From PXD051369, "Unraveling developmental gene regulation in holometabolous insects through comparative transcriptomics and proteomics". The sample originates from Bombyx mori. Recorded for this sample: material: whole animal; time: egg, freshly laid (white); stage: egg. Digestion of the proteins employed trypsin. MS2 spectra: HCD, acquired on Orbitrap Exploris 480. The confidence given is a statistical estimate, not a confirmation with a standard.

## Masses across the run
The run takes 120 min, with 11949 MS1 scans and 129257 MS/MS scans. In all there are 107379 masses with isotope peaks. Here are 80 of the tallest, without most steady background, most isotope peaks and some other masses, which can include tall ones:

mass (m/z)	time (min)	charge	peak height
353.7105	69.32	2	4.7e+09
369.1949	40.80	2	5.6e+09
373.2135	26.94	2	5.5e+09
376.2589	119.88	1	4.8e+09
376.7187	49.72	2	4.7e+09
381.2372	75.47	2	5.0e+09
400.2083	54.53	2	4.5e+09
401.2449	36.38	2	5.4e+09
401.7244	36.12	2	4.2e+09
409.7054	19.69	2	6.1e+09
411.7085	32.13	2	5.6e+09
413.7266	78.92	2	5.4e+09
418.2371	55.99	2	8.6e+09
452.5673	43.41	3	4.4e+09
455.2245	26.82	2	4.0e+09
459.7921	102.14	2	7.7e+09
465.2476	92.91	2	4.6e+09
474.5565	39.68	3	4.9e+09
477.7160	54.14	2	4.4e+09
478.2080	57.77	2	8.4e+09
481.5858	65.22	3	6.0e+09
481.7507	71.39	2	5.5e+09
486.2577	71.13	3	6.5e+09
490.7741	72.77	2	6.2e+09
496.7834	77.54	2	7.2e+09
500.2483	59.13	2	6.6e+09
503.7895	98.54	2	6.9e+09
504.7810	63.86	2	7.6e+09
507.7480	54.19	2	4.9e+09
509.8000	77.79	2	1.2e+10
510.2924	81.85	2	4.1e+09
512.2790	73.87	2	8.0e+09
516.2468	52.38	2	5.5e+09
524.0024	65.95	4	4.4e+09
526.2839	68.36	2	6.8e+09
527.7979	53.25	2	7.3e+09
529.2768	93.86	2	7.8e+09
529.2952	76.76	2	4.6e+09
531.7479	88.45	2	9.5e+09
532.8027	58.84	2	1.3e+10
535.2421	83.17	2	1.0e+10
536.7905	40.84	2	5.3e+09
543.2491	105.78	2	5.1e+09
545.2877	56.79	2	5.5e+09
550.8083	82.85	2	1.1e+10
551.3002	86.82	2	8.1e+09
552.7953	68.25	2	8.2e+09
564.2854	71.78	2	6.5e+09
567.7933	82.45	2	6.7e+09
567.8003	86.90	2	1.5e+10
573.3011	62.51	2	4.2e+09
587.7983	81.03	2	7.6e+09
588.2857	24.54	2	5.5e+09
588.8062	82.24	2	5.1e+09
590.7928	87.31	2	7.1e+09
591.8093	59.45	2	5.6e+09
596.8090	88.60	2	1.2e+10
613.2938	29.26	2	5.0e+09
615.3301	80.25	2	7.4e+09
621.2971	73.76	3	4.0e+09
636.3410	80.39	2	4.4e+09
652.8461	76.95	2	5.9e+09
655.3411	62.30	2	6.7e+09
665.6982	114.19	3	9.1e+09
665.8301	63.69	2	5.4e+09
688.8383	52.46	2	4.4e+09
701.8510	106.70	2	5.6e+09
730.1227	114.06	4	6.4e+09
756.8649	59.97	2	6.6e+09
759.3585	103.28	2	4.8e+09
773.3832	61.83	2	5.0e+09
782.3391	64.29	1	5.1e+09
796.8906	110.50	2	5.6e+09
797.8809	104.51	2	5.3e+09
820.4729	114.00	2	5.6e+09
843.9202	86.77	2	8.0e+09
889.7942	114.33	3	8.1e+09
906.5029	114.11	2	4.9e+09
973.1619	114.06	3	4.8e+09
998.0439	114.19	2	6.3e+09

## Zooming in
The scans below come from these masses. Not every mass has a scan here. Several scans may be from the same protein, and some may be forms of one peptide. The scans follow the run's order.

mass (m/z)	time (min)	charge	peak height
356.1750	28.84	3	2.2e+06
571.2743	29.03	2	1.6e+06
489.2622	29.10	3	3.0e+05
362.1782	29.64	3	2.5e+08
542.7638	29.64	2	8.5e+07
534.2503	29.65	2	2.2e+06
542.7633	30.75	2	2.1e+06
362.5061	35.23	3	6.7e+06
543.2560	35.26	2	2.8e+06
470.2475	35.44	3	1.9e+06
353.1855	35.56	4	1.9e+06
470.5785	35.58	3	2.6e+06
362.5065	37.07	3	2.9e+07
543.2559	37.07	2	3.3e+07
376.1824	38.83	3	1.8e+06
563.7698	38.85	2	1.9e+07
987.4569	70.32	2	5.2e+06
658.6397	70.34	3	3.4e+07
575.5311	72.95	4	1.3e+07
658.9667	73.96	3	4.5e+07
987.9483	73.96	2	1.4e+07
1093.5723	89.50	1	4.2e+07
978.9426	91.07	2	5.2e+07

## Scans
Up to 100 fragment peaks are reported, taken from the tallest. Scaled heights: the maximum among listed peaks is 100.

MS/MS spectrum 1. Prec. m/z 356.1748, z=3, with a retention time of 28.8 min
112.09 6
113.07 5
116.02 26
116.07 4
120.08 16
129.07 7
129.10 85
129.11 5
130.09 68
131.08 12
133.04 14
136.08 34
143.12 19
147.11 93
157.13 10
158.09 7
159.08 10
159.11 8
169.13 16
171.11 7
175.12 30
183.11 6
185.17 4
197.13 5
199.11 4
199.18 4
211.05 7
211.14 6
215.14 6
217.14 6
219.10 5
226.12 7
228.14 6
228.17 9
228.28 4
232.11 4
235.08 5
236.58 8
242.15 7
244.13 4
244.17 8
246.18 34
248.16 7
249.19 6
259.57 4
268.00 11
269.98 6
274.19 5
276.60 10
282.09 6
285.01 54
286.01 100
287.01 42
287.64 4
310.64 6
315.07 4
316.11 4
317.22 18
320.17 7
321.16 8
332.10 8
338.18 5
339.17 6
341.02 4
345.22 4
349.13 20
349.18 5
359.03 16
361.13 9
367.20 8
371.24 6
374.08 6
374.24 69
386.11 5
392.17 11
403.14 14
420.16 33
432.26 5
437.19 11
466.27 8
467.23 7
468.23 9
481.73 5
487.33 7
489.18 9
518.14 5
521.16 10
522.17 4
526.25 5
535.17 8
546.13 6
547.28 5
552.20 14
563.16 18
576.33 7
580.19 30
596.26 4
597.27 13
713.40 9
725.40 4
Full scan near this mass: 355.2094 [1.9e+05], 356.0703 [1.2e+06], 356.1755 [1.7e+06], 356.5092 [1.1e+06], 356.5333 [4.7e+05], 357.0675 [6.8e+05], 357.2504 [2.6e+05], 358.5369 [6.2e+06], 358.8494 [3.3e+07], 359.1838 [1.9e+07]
Proposed peptide: ND(-h2o)HAC(cam)LGAVK (0.85)
Source protein: Apolipophorin protein (I, G1UIS8)
Peaks accounted for:
147.11 y1
246.18 y2
317.22 y3
159.11 y3²⁺
374.24 y4
487.33 y5
244.17 y5²⁺
349.13 b3
420.16 b4
580.19 b5
129.10 y1-H2O
130.09 y1-NH3
228.17 y2-H2O
468.23 y9-NH3²⁺
332.10 b3-NH3
403.14 b4-NH3
563.16 b5-NH3
282.09 b5-NH3²⁺
392.17 a4
552.20 a5
228.14 internal GAV
242.15 internal LGA
133.04 C(cam) immonium

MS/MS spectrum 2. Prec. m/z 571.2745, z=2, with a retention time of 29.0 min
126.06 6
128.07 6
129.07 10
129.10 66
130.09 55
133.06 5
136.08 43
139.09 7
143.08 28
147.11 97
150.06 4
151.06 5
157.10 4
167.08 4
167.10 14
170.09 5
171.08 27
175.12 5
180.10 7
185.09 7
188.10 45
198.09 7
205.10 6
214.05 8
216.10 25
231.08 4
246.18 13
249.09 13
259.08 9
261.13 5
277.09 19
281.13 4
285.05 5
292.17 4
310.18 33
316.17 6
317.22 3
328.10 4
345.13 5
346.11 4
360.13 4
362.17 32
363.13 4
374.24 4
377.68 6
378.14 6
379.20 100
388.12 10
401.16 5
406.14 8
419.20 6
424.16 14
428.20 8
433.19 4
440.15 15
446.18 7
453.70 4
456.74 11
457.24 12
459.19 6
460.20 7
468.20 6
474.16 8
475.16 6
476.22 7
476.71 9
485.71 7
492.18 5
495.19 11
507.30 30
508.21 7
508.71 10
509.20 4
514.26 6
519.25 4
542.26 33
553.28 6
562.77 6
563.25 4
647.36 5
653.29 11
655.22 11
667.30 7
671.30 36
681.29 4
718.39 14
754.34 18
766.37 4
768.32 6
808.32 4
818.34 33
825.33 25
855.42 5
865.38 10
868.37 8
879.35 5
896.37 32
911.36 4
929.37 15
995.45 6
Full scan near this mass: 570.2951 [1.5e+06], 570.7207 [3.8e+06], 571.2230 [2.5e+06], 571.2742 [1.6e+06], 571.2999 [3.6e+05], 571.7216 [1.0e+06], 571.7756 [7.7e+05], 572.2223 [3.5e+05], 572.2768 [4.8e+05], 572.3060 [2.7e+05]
Against scan 1, the neutral mass is about 75.03 Da heavier. Recurring here: that scan's y1, y2, y3 and y4. Moved by the same mass: that scan's b3 to 424.16, b4 to 495.19, b5 to 655.22.
Proposed peptide: NDH(cam)AC(cam)LGAVK (0.75)
Source protein: Apolipophorin protein (I, G1UIS8), if the peptide is right
Peaks accounted for:
147.11 y1
246.18 y2
317.22 y3
374.24 y4
647.36 y6
718.39 y7
456.74 y8²⁺
514.26 y9²⁺
424.16 b3
495.19 b4
655.22 b5
768.32 b6
825.33 b7
896.37 b8
995.45 b9
129.10 y1-H2O
130.09 y1-NH3
406.14 b3-H2O
808.32 b7-NH3
879.35 b8-NH3
562.77 p-NH3²⁺

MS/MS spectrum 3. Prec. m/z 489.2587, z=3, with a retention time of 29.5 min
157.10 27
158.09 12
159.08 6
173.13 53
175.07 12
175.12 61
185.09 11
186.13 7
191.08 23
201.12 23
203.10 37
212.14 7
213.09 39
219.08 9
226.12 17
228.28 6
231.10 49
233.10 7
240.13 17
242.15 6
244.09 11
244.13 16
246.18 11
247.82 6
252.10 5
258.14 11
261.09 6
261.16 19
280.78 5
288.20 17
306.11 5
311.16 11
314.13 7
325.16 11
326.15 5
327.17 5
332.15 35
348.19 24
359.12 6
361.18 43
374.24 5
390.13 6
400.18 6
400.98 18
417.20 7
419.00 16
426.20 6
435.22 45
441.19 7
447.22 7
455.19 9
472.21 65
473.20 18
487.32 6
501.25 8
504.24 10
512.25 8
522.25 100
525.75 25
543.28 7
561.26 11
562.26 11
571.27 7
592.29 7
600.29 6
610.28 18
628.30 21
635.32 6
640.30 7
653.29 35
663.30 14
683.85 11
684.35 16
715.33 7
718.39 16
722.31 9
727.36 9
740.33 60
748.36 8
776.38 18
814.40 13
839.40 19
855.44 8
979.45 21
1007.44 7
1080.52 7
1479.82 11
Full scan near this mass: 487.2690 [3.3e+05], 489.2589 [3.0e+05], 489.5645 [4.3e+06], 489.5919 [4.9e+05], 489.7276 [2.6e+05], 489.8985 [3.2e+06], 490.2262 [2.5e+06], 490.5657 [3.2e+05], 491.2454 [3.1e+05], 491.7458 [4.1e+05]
Proposed peptide: VPKNDH(cam)AC(cam)LGAVK (0.15) or VPK(cam)NDHAC(cam)LGAVK (0.10) or VPKND(cam)HAC(cam)LGAVK (0.10)
The peaks do not settle the modification site.
Source protein: Apolipophorin protein (I, G1UIS8), if the peptide is right
Peaks accounted for under the best match:
246.18 y2
374.24 y4
487.32 y5
718.39 y7
571.27 y10²⁺
635.32 y11²⁺
683.85 y12²⁺
748.36 b6
979.45 b8
684.35 y12²⁺+i

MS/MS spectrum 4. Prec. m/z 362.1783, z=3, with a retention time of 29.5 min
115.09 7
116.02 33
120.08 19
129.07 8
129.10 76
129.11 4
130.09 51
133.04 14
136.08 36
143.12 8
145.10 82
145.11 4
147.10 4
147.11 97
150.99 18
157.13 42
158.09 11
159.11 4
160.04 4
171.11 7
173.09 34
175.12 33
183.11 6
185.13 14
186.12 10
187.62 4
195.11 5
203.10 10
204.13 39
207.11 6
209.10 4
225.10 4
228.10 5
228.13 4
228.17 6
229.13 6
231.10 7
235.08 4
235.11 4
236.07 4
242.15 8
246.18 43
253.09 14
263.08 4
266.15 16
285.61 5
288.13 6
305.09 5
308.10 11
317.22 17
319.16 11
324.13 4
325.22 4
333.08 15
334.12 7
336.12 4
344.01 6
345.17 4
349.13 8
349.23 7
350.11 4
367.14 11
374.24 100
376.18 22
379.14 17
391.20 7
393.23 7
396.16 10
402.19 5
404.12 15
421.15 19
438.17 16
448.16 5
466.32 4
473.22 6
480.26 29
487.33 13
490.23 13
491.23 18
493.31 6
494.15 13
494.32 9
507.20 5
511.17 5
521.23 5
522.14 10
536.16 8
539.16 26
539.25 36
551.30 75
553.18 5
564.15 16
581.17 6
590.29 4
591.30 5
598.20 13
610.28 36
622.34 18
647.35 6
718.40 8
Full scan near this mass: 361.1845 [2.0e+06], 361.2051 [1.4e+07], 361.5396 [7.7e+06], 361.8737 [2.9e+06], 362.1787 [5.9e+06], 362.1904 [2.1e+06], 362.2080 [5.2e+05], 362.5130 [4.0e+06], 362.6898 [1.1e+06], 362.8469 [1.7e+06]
Relative to scan 1, the neutral mass is about 18.01 Da heavier. The peaks in common include that scan's y1, y2, y3, y3²⁺, y4 and y5. Moved by the same mass: that scan's b3 to 367.14, b4 to 438.17, b5 to 598.20.
Proposed peptide: NDHAC(cam)LGAVK (0.99)
Source protein: Apolipophorin protein (I, G1UIS8)
Peaks accounted for:
147.11 y1
246.18 y2
317.22 y3
159.11 y3²⁺
374.24 y4
187.62 y4²⁺
487.33 y5
647.35 y6
718.40 y7
367.14 b3
438.17 b4
598.20 b5
129.10 y1-H2O
130.09 y1-NH3
228.17 y2-H2O
349.13 b3-H2O
350.11 b3-NH3
421.15 b4-NH3
228.13 internal GAV
242.15 internal LGA
324.13 internal DHA
133.04 C(cam) immonium

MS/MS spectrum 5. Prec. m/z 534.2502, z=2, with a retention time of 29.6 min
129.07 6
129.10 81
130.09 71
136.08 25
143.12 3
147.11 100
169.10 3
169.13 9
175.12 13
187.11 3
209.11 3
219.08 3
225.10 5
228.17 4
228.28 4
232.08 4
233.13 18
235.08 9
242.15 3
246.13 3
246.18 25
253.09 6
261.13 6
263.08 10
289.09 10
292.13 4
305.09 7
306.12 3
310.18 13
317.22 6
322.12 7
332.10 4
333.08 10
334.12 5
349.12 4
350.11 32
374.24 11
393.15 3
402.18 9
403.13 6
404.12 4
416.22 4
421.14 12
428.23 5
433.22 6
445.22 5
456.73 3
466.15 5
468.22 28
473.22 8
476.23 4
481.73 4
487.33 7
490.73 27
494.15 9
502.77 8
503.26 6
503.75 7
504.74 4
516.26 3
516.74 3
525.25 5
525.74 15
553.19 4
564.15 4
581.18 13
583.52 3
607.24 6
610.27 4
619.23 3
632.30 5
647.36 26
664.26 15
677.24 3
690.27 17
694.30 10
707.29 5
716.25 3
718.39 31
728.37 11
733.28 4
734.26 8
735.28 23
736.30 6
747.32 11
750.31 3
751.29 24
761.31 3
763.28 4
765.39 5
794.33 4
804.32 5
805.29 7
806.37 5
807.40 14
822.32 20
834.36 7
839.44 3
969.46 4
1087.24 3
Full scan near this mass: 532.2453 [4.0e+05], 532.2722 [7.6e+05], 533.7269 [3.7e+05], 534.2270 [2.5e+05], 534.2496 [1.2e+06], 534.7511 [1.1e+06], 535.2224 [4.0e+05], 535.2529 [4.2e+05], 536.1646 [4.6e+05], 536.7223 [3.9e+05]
Against scan 4, the neutral mass is about 17.03 Da lighter. Shared peaks include that scan's y1, y2, y3, y4, y5, y6 and y7. Moved by the same mass: that scan's b3 to 350.11, b4 to 421.14, b5 to 581.18.
Proposed peptide: N(-nh3)DHAC(cam)LGAVK (0.75)
Source protein: Apolipophorin protein (I, G1UIS8), if the peptide is right
Peaks accounted for:
147.11 y1
246.18 y2
317.22 y3
374.24 y4
487.33 y5
647.36 y6
718.39 y7
428.23 y8²⁺
350.11 b3
421.14 b4
581.18 b5
751.29 b7
822.32 b8
129.10 y1-H2O
130.09 y1-NH3
228.17 y2-H2O
332.10 b3-H2O
333.08 b3-NH3
403.13 b4-H2O
404.12 b4-NH3
564.15 b5-NH3
677.24 b6-NH3
733.28 b7-H2O
734.26 b7-NH3
804.32 b8-H2O
805.29 b8-NH3
322.12 a3
393.15 a4
553.19 a5
794.33 a8
525.25 p-H2O²⁺
525.74 p-NH3²⁺
129.07 internal GA
209.11 internal HA
225.10 internal DH-CO
232.08 internal AC(cam)
242.15 internal LGA
253.09 internal DH
402.18 internal AC(cam)LG

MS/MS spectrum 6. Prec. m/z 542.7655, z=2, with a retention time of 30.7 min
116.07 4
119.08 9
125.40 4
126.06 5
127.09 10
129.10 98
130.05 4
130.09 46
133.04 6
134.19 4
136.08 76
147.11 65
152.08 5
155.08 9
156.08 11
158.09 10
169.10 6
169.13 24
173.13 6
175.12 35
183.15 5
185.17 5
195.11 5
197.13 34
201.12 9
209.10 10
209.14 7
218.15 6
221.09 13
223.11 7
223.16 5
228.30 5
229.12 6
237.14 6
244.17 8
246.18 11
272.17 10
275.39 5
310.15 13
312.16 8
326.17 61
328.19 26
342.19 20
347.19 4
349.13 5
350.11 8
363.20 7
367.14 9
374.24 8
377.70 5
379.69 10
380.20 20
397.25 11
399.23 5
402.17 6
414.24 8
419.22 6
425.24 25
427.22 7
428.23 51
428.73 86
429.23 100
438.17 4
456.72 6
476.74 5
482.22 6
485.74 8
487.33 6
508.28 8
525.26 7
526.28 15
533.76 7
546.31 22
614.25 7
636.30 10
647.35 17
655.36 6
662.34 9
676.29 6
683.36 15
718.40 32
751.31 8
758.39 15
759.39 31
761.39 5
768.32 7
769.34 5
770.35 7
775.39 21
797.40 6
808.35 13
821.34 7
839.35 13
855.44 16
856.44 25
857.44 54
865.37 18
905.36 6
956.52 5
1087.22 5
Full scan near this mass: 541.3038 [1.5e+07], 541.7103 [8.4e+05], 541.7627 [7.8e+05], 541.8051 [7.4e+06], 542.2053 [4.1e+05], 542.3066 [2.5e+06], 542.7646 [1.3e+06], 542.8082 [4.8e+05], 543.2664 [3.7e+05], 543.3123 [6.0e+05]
Same neutral mass as scan 4, at another charge. Recurring here: that scan's b3, b4, y1, y2, y4, y5, y6 and y7.
Proposed peptide: NDHAC(cam)LGAVK (0.99)
Source protein: Apolipophorin protein (I, G1UIS8)
Peaks accounted for:
147.11 y1
246.18 y2
374.24 y4
487.33 y5
244.17 y5²⁺
647.35 y6
718.40 y7
855.44 y8
428.23 y8²⁺
485.74 y9²⁺
367.14 b3
438.17 b4
768.32 b7
839.35 b8
129.10 y1-H2O
130.09 y1-NH3
476.74 y9-H2O²⁺
349.13 b3-H2O
350.11 b3-NH3
821.34 b8-H2O
533.76 p-H2O²⁺
482.22 internal HAC(cam)L
133.04 C(cam) immonium

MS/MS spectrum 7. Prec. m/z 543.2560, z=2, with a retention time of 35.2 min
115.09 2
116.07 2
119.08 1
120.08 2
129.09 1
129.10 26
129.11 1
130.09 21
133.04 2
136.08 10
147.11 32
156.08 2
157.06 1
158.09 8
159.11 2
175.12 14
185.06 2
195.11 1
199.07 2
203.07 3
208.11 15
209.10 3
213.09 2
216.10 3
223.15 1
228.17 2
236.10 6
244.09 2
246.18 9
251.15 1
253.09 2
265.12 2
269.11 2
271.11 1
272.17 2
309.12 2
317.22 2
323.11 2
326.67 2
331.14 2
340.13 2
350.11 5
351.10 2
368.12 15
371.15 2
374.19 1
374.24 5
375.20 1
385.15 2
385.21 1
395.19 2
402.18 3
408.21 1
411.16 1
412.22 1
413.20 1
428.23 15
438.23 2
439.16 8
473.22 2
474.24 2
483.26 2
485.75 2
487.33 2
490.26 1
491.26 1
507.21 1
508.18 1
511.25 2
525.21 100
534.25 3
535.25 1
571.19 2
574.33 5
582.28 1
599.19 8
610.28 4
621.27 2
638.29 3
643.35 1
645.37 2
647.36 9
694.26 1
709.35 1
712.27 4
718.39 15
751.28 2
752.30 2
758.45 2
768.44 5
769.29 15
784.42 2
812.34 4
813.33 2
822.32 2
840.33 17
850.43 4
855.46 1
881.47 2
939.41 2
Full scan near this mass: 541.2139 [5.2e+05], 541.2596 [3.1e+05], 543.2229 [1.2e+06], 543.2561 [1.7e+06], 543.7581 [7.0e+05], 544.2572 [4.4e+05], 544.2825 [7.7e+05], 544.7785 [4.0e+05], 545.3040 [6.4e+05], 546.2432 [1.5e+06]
Against scan 6, the neutral mass is about 0.98 Da heavier. Recurring here: that scan's y2, y4, y5, y6, y7, y8, y8²⁺ and y9²⁺. Shifted by that mass: scan 6's b3 to 368.12, b4 to 439.16, b7 to 769.29, b8 to 840.33.
Proposed peptide: N(deam)DHAC(cam)LGAVK (0.99)
Source protein: Apolipophorin protein (I, G1UIS8)
Peaks accounted for:
147.11 y1
246.18 y2
317.22 y3
374.24 y4
487.33 y5
647.36 y6
718.39 y7
855.46 y8
428.23 y8²⁺
485.75 y9²⁺
368.12 b3
439.16 b4
599.19 b5
712.27 b6
769.29 b7
385.15 b7²⁺
840.33 b8
939.41 b9
129.10 y1-H2O
130.09 y1-NH3
228.17 y2-H2O
350.11 b3-H2O
351.10 b3-NH3
694.26 b6-H2O
751.28 b7-H2O
822.32 b8-H2O
203.07 a2
340.13 a3
411.16 a4
571.19 a5
812.34 a8
534.25 p-H2O²⁺
209.10 internal HA
253.09 internal DH
331.14 internal C(cam)LG
402.18 internal AC(cam)LG
133.04 C(cam) immonium

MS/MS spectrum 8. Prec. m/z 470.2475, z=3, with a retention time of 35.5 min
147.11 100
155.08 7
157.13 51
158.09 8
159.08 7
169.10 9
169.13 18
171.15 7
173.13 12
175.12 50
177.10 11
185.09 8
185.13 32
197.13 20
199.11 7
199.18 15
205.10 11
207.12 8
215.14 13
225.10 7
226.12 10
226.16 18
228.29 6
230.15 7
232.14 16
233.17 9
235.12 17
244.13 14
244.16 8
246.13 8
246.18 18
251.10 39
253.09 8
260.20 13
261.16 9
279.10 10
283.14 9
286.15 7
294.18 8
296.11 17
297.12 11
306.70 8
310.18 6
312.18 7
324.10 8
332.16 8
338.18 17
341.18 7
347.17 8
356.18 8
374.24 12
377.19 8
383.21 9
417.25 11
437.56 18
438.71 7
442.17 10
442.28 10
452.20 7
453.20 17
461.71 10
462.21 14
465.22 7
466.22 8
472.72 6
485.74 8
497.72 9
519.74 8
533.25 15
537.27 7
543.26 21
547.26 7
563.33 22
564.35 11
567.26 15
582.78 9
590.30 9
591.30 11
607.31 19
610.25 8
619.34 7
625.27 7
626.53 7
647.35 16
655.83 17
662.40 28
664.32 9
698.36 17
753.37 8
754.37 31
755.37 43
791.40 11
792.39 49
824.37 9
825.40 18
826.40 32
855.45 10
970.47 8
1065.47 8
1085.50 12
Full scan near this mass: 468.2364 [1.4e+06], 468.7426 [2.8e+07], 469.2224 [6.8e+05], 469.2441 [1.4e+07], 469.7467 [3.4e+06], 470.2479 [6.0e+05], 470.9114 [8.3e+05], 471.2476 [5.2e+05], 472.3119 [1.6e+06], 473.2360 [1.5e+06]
Compared with scan 6, this peptide measures about 324.20 Da heavier. Shared peaks include scan 6's y1, y2, y4, y5²⁺, y6, y8 and y9²⁺.
Proposed peptide: VPKNDHAC(cam)LGAVK (0.55)
Source protein: Apolipophorin protein (I, G1UIS8), if the peptide is right
Peaks accounted for:
147.11 y1
246.18 y2
374.24 y4
244.16 y5²⁺
647.35 y6
855.45 y8
970.47 y9
485.74 y9²⁺
197.13 b2
461.71 b8²⁺
537.27 b5-NH3
453.20 b8-NH3²⁺
169.13 a2

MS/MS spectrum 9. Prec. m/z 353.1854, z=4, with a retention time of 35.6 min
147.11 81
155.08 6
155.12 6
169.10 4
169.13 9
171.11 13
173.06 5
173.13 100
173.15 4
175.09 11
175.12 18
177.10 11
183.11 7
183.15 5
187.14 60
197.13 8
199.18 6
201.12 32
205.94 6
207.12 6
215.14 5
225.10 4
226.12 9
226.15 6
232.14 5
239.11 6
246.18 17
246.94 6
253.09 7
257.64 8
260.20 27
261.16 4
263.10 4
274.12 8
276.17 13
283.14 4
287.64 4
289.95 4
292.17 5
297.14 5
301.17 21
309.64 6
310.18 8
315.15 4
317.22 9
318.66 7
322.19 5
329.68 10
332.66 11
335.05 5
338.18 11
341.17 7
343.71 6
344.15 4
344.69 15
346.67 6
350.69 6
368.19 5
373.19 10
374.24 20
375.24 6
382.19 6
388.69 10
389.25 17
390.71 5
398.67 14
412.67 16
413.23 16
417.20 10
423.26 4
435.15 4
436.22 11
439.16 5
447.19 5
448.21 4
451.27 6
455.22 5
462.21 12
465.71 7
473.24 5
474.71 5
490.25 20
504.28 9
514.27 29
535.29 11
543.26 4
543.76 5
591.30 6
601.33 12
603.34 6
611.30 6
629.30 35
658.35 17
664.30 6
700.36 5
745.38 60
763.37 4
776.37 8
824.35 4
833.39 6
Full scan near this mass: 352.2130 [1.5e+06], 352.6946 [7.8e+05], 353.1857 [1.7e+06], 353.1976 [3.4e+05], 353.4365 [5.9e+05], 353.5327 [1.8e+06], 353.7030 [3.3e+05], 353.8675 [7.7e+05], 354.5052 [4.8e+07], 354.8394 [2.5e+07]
Compared with scan 7, the neutral mass is about 324.22 Da heavier. The peaks in common include that scan's y1, y2, y3 and y4. Moved by the same mass: scan 7's b4 to 763.37 (b7 here).
Proposed peptide: VPKN(deam)DHAC(cam)LGAVK (0.95)
Source protein: Apolipophorin protein (I, G1UIS8)
Peaks accounted for:
147.11 y1
246.18 y2
317.22 y3
374.24 y4
543.26 y10²⁺
197.13 b2
346.67 b6²⁺
763.37 b7
382.19 b7²⁺
462.21 b8²⁺
169.13 a2

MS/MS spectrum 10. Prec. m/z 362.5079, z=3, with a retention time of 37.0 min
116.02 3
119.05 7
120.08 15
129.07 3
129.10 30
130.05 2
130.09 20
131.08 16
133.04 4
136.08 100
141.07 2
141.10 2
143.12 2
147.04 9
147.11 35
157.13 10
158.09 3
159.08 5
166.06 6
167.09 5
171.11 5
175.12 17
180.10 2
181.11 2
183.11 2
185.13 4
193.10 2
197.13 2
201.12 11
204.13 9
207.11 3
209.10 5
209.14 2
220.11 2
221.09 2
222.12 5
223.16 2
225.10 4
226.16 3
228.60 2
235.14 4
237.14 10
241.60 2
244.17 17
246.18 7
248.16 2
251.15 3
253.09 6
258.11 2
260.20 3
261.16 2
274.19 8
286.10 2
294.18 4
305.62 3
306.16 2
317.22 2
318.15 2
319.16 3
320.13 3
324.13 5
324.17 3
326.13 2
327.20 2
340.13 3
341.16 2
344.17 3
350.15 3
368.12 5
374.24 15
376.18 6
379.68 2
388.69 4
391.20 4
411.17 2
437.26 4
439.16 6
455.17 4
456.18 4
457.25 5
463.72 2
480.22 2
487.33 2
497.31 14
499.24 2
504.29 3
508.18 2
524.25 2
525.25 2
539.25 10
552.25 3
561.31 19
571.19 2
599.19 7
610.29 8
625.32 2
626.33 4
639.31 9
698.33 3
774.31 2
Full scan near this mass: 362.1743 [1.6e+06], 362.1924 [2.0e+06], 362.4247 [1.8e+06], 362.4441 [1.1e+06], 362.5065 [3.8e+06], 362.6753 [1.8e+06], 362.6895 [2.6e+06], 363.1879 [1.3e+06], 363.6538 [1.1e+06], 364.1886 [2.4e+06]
Same neutral mass as scan 7, in a different charge state, but 2 min later. Shared peaks include that scan's b3, b4, b5, y1, y2, y3, y4 and y5.
Proposed peptide: N(deam)DHAC(cam)LGAVK (0.98)
Source protein: Apolipophorin protein (I, G1UIS8)
Peaks accounted for:
147.11 y1
246.18 y2
317.22 y3
374.24 y4
487.33 y5
244.17 y5²⁺
368.12 b3
439.16 b4
599.19 b5
129.10 y1-H2O
130.09 y1-NH3
340.13 a3
571.19 a5
133.04 C(cam) immonium

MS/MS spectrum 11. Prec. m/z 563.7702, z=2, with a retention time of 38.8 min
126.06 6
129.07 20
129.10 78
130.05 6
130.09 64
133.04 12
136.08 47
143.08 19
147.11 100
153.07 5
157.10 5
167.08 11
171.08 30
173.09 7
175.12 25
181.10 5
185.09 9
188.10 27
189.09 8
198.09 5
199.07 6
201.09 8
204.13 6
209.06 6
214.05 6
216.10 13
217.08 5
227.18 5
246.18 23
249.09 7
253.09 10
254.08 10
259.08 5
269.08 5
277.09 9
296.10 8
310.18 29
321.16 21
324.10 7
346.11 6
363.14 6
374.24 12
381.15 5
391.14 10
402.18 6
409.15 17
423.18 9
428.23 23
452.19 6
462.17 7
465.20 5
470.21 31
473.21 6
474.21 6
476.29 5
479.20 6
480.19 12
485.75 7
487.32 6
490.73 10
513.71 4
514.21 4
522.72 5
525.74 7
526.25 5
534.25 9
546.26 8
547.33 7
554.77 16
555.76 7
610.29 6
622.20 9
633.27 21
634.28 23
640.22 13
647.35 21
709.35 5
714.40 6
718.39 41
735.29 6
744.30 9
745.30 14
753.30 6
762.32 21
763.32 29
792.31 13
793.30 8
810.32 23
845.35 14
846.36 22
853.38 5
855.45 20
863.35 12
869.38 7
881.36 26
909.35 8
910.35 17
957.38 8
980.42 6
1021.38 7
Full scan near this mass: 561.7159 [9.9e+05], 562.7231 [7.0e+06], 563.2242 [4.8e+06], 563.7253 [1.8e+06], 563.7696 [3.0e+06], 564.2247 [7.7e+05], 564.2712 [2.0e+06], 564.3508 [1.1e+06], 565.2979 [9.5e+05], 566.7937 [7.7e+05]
Against scan 6, the neutral mass is about 42.01 Da heavier. Shared peaks include that scan's y2, y4, y5, y6, y7, y8, y8²⁺ and y9²⁺. Shifted by that mass: that scan's b3 to 409.15, b4 to 480.19, b7 to 810.32, b8 to 881.36.
Proposed peptide: (ac)-NDHAC(cam)LGAVK (0.85)
Source protein: Apolipophorin protein (I, G1UIS8)
Peaks accounted for:
147.11 y1
246.18 y2
374.24 y4
487.32 y5
647.35 y6
718.39 y7
855.45 y8
428.23 y8²⁺
485.75 y9²⁺
409.15 b3
480.19 b4
640.22 b5
753.30 b6
810.32 b7
881.36 b8
980.42 b9
129.10 y1-H2O
130.09 y1-NH3
254.08 b2-H2O
391.14 b3-H2O
462.17 b4-H2O
622.20 b5-H2O
735.29 b6-H2O
792.31 b7-H2O
793.30 b7-NH3
863.35 b8-H2O
129.07 a1
381.15 a3
452.19 a4
554.77 p-H2O²⁺
402.18 internal AC(cam)LG
133.04 C(cam) immonium

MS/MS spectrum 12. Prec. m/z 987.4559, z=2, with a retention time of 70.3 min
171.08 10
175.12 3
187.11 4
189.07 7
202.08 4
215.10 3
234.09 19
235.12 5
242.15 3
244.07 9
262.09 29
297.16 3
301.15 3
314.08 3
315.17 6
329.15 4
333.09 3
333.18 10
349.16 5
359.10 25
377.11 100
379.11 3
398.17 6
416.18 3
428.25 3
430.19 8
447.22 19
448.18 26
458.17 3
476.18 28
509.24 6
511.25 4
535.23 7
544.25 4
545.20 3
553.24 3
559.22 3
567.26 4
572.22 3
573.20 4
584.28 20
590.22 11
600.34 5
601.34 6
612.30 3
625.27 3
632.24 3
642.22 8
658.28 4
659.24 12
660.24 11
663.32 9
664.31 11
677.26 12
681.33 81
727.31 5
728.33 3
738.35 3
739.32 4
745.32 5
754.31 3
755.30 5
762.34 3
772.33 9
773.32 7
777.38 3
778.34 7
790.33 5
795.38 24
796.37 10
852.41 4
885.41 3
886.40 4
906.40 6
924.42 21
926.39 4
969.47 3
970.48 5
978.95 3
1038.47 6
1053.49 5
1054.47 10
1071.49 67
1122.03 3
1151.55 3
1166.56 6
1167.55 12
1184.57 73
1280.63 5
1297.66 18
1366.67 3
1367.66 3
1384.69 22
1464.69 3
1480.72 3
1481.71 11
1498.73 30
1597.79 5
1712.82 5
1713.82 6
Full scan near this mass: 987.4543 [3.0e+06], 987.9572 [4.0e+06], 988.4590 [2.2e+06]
Proposed peptide: C(cam)TDVNSIIFENPHNGEK (0.99)
Source protein: Apolipophorin protein (I, G1UIS8)
Peaks accounted for:
333.18 y3
447.22 y4
584.28 y5
681.33 y6
795.38 y7
924.42 y8
1071.49 y9
1184.57 y10
1297.66 y11
1384.69 y12
1498.73 y13
1597.79 y14
1712.82 y15
262.09 b2
377.11 b3
476.18 b4
590.22 b5
677.26 b6
315.17 y3-H2O
430.19 y4-NH3
567.26 y5-NH3
663.32 y6-H2O
664.31 y6-NH3
778.34 y7-NH3
906.40 y8-H2O
1054.47 y9-NH3
1166.56 y10-H2O
1167.55 y10-NH3
1280.63 y11-NH3
1366.67 y12-H2O
1367.66 y12-NH3
1480.72 y13-H2O
1481.71 y13-NH3
244.07 b2-H2O
359.10 b3-H2O
458.17 b4-H2O
572.22 b5-H2O
573.20 b5-NH3
659.24 b6-H2O
660.24 b6-NH3
772.33 b7-H2O
773.32 b7-NH3
885.41 b8-H2O
886.40 b8-NH3
234.09 a2
448.18 a4
187.11 internal DV-CO
202.08 internal NS
215.10 internal DV
235.12 internal PH
301.15 internal VNS
329.15 internal DVN
349.16 internal NPH
428.25 internal NSII
535.23 internal PHNGE
1713.82 y15+i

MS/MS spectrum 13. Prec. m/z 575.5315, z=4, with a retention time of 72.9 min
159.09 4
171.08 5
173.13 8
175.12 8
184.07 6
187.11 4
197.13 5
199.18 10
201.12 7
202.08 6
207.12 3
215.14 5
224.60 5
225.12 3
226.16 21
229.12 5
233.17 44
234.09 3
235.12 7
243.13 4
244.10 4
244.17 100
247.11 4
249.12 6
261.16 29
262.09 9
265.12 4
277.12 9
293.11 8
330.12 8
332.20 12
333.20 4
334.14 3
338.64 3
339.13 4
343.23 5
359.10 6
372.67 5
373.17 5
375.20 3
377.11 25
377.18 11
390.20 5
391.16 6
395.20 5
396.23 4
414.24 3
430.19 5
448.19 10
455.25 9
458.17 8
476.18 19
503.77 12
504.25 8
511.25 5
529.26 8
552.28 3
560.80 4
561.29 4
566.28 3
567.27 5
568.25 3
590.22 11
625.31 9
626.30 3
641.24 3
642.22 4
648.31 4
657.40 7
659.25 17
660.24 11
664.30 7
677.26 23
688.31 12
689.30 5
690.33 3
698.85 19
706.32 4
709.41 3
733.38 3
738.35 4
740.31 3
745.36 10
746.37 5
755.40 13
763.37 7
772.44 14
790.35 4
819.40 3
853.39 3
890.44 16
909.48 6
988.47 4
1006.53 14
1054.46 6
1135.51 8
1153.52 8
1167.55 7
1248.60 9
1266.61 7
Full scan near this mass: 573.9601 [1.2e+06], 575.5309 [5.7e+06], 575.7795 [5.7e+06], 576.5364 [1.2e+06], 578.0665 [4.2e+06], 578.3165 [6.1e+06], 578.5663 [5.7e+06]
Against scan 12, the neutral mass is about 325.20 Da heavier. Shared peaks include that scan's b2, b3, b4, b5 and b6. Shifted by that mass: that scan's y5 to 909.48 (y8 here), y6 to 1006.53 (y9 here).
Proposed peptide: C(cam)TDVNSIIFENPHN(deam)GEKVPK (0.95)
Source protein: Apolipophorin protein (I, G1UIS8)
Peaks accounted for:
244.17 y2
343.23 y3
657.40 y6
909.48 y8
455.25 y8²⁺
1006.53 y9
503.77 y9²⁺
560.80 y10²⁺
625.31 y11²⁺
698.85 y12²⁺
755.40 y13²⁺
262.09 b2
377.11 b3
476.18 b4
590.22 b5
677.26 b6
790.35 b7
226.16 y2-H2O
552.28 y10-NH3²⁺
690.33 y12-NH3²⁺
746.37 y13-H2O²⁺
359.10 b3-H2O
458.17 b4-H2O
659.25 b6-H2O
660.24 b6-NH3
234.09 a2
448.19 a4
173.13 internal SI-CO
184.07 internal NS-H2O
197.13 internal VP
201.12 internal SI
202.08 internal NS
207.12 internal PH-CO
233.17 internal IF-CO
235.12 internal PH
244.10 internal EN
249.12 internal FE-CO
261.16 internal IF
277.12 internal FE
390.20 internal IFE
414.24 internal VNSI
664.30 internal PHN(deam)GEK

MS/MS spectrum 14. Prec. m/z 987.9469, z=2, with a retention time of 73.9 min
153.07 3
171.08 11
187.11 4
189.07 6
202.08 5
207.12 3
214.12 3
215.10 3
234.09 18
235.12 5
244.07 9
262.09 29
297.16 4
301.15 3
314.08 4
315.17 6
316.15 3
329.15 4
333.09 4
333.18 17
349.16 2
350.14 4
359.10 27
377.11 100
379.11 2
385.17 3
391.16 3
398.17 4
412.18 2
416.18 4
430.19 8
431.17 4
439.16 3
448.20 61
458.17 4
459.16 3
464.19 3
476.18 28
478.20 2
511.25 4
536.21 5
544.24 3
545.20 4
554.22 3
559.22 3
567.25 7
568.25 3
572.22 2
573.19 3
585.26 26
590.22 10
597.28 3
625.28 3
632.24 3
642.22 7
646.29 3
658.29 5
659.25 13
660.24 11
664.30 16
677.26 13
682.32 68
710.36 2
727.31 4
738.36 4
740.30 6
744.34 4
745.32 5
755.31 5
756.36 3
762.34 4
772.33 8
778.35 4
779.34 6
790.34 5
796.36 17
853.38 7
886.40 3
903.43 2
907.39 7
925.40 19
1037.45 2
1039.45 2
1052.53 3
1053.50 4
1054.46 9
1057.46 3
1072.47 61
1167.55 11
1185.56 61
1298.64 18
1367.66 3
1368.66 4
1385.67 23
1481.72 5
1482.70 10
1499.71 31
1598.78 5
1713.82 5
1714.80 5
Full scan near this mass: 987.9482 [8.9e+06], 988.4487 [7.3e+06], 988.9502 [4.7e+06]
Compared with scan 12, the neutral mass is about 0.98 Da heavier. Shared peaks include that scan's b2, b3, b4, b5, b6 and y3. Moved by the same mass: scan 12's y5 to 585.26, y6 to 682.32, y7 to 796.36, y8 to 925.40, y9 to 1072.47.
Proposed peptide: C(cam)TDVNSIIFENPHN(deam)GEK (0.99)
Source protein: Apolipophorin protein (I, G1UIS8)
Peaks accounted for:
333.18 y3
585.26 y5
682.32 y6
796.36 y7
925.40 y8
1072.47 y9
1185.56 y10
1298.64 y11
1385.67 y12
1499.71 y13
1598.78 y14
1713.82 y15
262.09 b2
377.11 b3
476.18 b4
590.22 b5
677.26 b6
790.34 b7
903.43 b8
315.17 y3-H2O
316.15 y3-NH3
430.19 y4-H2O
567.25 y5-H2O
664.30 y6-H2O
778.35 y7-H2O
779.34 y7-NH3
907.39 y8-H2O
1054.46 y9-H2O
1167.55 y10-H2O
1367.66 y12-H2O
1482.70 y13-NH3
244.07 b2-H2O
359.10 b3-H2O
458.17 b4-H2O
572.22 b5-H2O
573.19 b5-NH3
659.25 b6-H2O
660.24 b6-NH3
772.33 b7-H2O
886.40 b8-NH3
234.09 a2
187.11 internal DV-CO
202.08 internal NS
207.12 internal PH-CO
214.12 internal VN
215.10 internal DV
235.12 internal PH
301.15 internal VNS
329.15 internal DVN
349.16 internal NPH
350.14 internal PHN(deam)
391.16 internal FEN
416.18 internal DVNS
439.16 internal HN(deam)GE
536.21 internal PHN(deam)GE
1368.66 y12-H2O+i

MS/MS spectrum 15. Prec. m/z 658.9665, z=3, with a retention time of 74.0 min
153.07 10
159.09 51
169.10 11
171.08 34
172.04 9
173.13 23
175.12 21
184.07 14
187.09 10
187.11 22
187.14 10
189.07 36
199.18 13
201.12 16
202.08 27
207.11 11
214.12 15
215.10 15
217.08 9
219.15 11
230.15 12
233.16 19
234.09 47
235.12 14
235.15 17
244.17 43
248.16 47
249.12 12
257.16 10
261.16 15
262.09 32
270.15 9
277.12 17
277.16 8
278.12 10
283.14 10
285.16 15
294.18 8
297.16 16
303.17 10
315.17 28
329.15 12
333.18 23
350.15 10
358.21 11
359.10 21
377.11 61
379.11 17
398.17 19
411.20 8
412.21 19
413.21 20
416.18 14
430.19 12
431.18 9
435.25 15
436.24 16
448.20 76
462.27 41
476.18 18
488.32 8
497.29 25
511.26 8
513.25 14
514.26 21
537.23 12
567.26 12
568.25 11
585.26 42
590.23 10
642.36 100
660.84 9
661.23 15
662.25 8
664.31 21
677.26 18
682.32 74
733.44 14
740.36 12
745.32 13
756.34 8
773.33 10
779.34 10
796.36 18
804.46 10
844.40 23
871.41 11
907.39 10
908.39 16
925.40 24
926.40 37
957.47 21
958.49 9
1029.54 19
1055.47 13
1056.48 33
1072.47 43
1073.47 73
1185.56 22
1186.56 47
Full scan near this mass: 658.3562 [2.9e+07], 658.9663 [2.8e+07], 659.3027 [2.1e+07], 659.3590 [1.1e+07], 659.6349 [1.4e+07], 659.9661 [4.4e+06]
The same neutral mass as scan 14, in a different charge state and at about the same time. The peaks in common include scan 14's b6, y3, y5, y6, y7, y8, y9 and y10.
Proposed peptide: C(cam)TDVNSIIFENPHN(deam)GEK (0.98)
Source protein: Apolipophorin protein (I, G1UIS8)
Peaks accounted for:
333.18 y3
448.20 y4
585.26 y5
682.32 y6
796.36 y7
925.40 y8
1072.47 y9
1185.56 y10
262.09 b2
377.11 b3
476.18 b4
677.26 b6
315.17 y3-H2O
430.19 y4-H2O
431.18 y4-NH3
567.26 y5-H2O
664.31 y6-H2O
779.34 y7-NH3
907.39 y8-H2O
359.10 b3-H2O
234.09 a2
329.15 internal DVN
350.15 internal PHN(deam)
416.18 internal DVNS

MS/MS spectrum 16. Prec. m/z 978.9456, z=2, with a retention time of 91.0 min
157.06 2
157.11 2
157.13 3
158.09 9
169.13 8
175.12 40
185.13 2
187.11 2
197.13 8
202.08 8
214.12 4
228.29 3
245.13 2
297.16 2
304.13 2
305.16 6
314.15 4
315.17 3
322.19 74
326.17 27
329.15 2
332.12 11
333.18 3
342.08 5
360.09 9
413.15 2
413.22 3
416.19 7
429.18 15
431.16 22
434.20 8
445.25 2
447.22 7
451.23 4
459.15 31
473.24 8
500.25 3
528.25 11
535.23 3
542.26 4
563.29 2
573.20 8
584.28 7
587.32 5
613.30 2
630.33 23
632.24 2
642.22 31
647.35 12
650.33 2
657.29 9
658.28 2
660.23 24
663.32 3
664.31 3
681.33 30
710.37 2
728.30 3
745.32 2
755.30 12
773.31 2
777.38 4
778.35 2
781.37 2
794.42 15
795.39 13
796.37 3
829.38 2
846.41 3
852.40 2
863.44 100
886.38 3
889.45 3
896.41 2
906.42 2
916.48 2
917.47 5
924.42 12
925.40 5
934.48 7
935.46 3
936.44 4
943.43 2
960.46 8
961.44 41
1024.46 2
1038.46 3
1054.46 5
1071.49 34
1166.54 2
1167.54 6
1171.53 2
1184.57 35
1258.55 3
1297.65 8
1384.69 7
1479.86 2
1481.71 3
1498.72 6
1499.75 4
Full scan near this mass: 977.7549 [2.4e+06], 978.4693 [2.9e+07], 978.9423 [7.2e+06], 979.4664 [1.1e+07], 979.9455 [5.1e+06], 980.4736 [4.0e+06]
Relative to scan 12, the neutral mass is about 17.02 Da lighter. Shared peaks include scan 12's y5, y6, y8, y9, y10, y11, y12 and y13. Moved by the same mass: that scan's b3 to 360.09, b4 to 459.15, b5 to 573.20, b6 to 660.23.
Proposed peptide: C(pyrocam)TDVNSIIFENPHNGEK (0.70)
Source protein: Apolipophorin protein (I, G1UIS8), if the peptide is right
Peaks accounted for:
333.18 y3
447.22 y4
584.28 y5
681.33 y6
924.42 y8
1071.49 y9
1184.57 y10
1297.65 y11
1384.69 y12
1498.72 y13
360.09 b3
459.15 b4
573.20 b5
660.23 b6
773.31 b7
315.17 y3-H2O
663.32 y6-H2O
664.31 y6-NH3
778.35 y7-NH3
1054.46 y9-NH3
1167.54 y10-NH3
1481.71 y13-NH3
342.08 b3-H2O
642.22 b6-H2O
755.30 b7-H2O
1258.55 b11-H2O
431.16 a4
632.24 a6
745.32 a7
329.15 internal DVN
535.23 internal PHNGE

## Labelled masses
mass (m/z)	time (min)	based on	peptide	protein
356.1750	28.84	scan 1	ND(-h2o)HAC(cam)LGAVK	I
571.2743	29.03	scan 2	NDH(cam)AC(cam)LGAVK (uncertain)	I, if the peptide is right
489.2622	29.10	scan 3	VPKNDH(cam)AC(cam)LGAVK (only a guess)	I, if the peptide is right
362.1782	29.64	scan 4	NDHAC(cam)LGAVK	I
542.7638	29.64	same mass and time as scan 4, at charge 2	NDHAC(cam)LGAVK	I
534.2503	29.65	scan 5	N(-nh3)DHAC(cam)LGAVK (uncertain)	I, if the peptide is right
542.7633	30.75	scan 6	NDHAC(cam)LGAVK	I
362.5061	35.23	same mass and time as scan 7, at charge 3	N(deam)DHAC(cam)LGAVK	I
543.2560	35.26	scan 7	N(deam)DHAC(cam)LGAVK	I
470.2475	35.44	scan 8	VPKNDHAC(cam)LGAVK (uncertain)	I, if the peptide is right
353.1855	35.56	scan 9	VPKN(deam)DHAC(cam)LGAVK	I
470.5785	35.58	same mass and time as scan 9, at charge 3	VPKN(deam)DHAC(cam)LGAVK	I
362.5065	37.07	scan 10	N(deam)DHAC(cam)LGAVK	I
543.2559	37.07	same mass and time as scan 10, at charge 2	N(deam)DHAC(cam)LGAVK	I
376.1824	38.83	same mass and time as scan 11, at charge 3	(ac)-NDHAC(cam)LGAVK	I
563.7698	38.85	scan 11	(ac)-NDHAC(cam)LGAVK	I
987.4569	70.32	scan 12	C(cam)TDVNSIIFENPHNGEK	I
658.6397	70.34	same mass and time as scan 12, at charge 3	C(cam)TDVNSIIFENPHNGEK	I
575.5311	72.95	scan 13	C(cam)TDVNSIIFENPHN(deam)GEKVPK	I
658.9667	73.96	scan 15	C(cam)TDVNSIIFENPHN(deam)GEK	I
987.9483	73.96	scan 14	C(cam)TDVNSIIFENPHN(deam)GEK	I
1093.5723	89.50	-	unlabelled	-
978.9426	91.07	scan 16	C(pyrocam)TDVNSIIFENPHNGEK (uncertain)	I, if the peptide is right

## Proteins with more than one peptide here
- Scans 1, 4, 6, 7, 9, 10, 11, 12, 13, 14 and 15: 4 peptides of Apolipophorin protein (I, G1UIS8). These scans cover residues 270-299 of its 3317 residues. Scans 2, 3, 5, 8 and 16 may belong here too.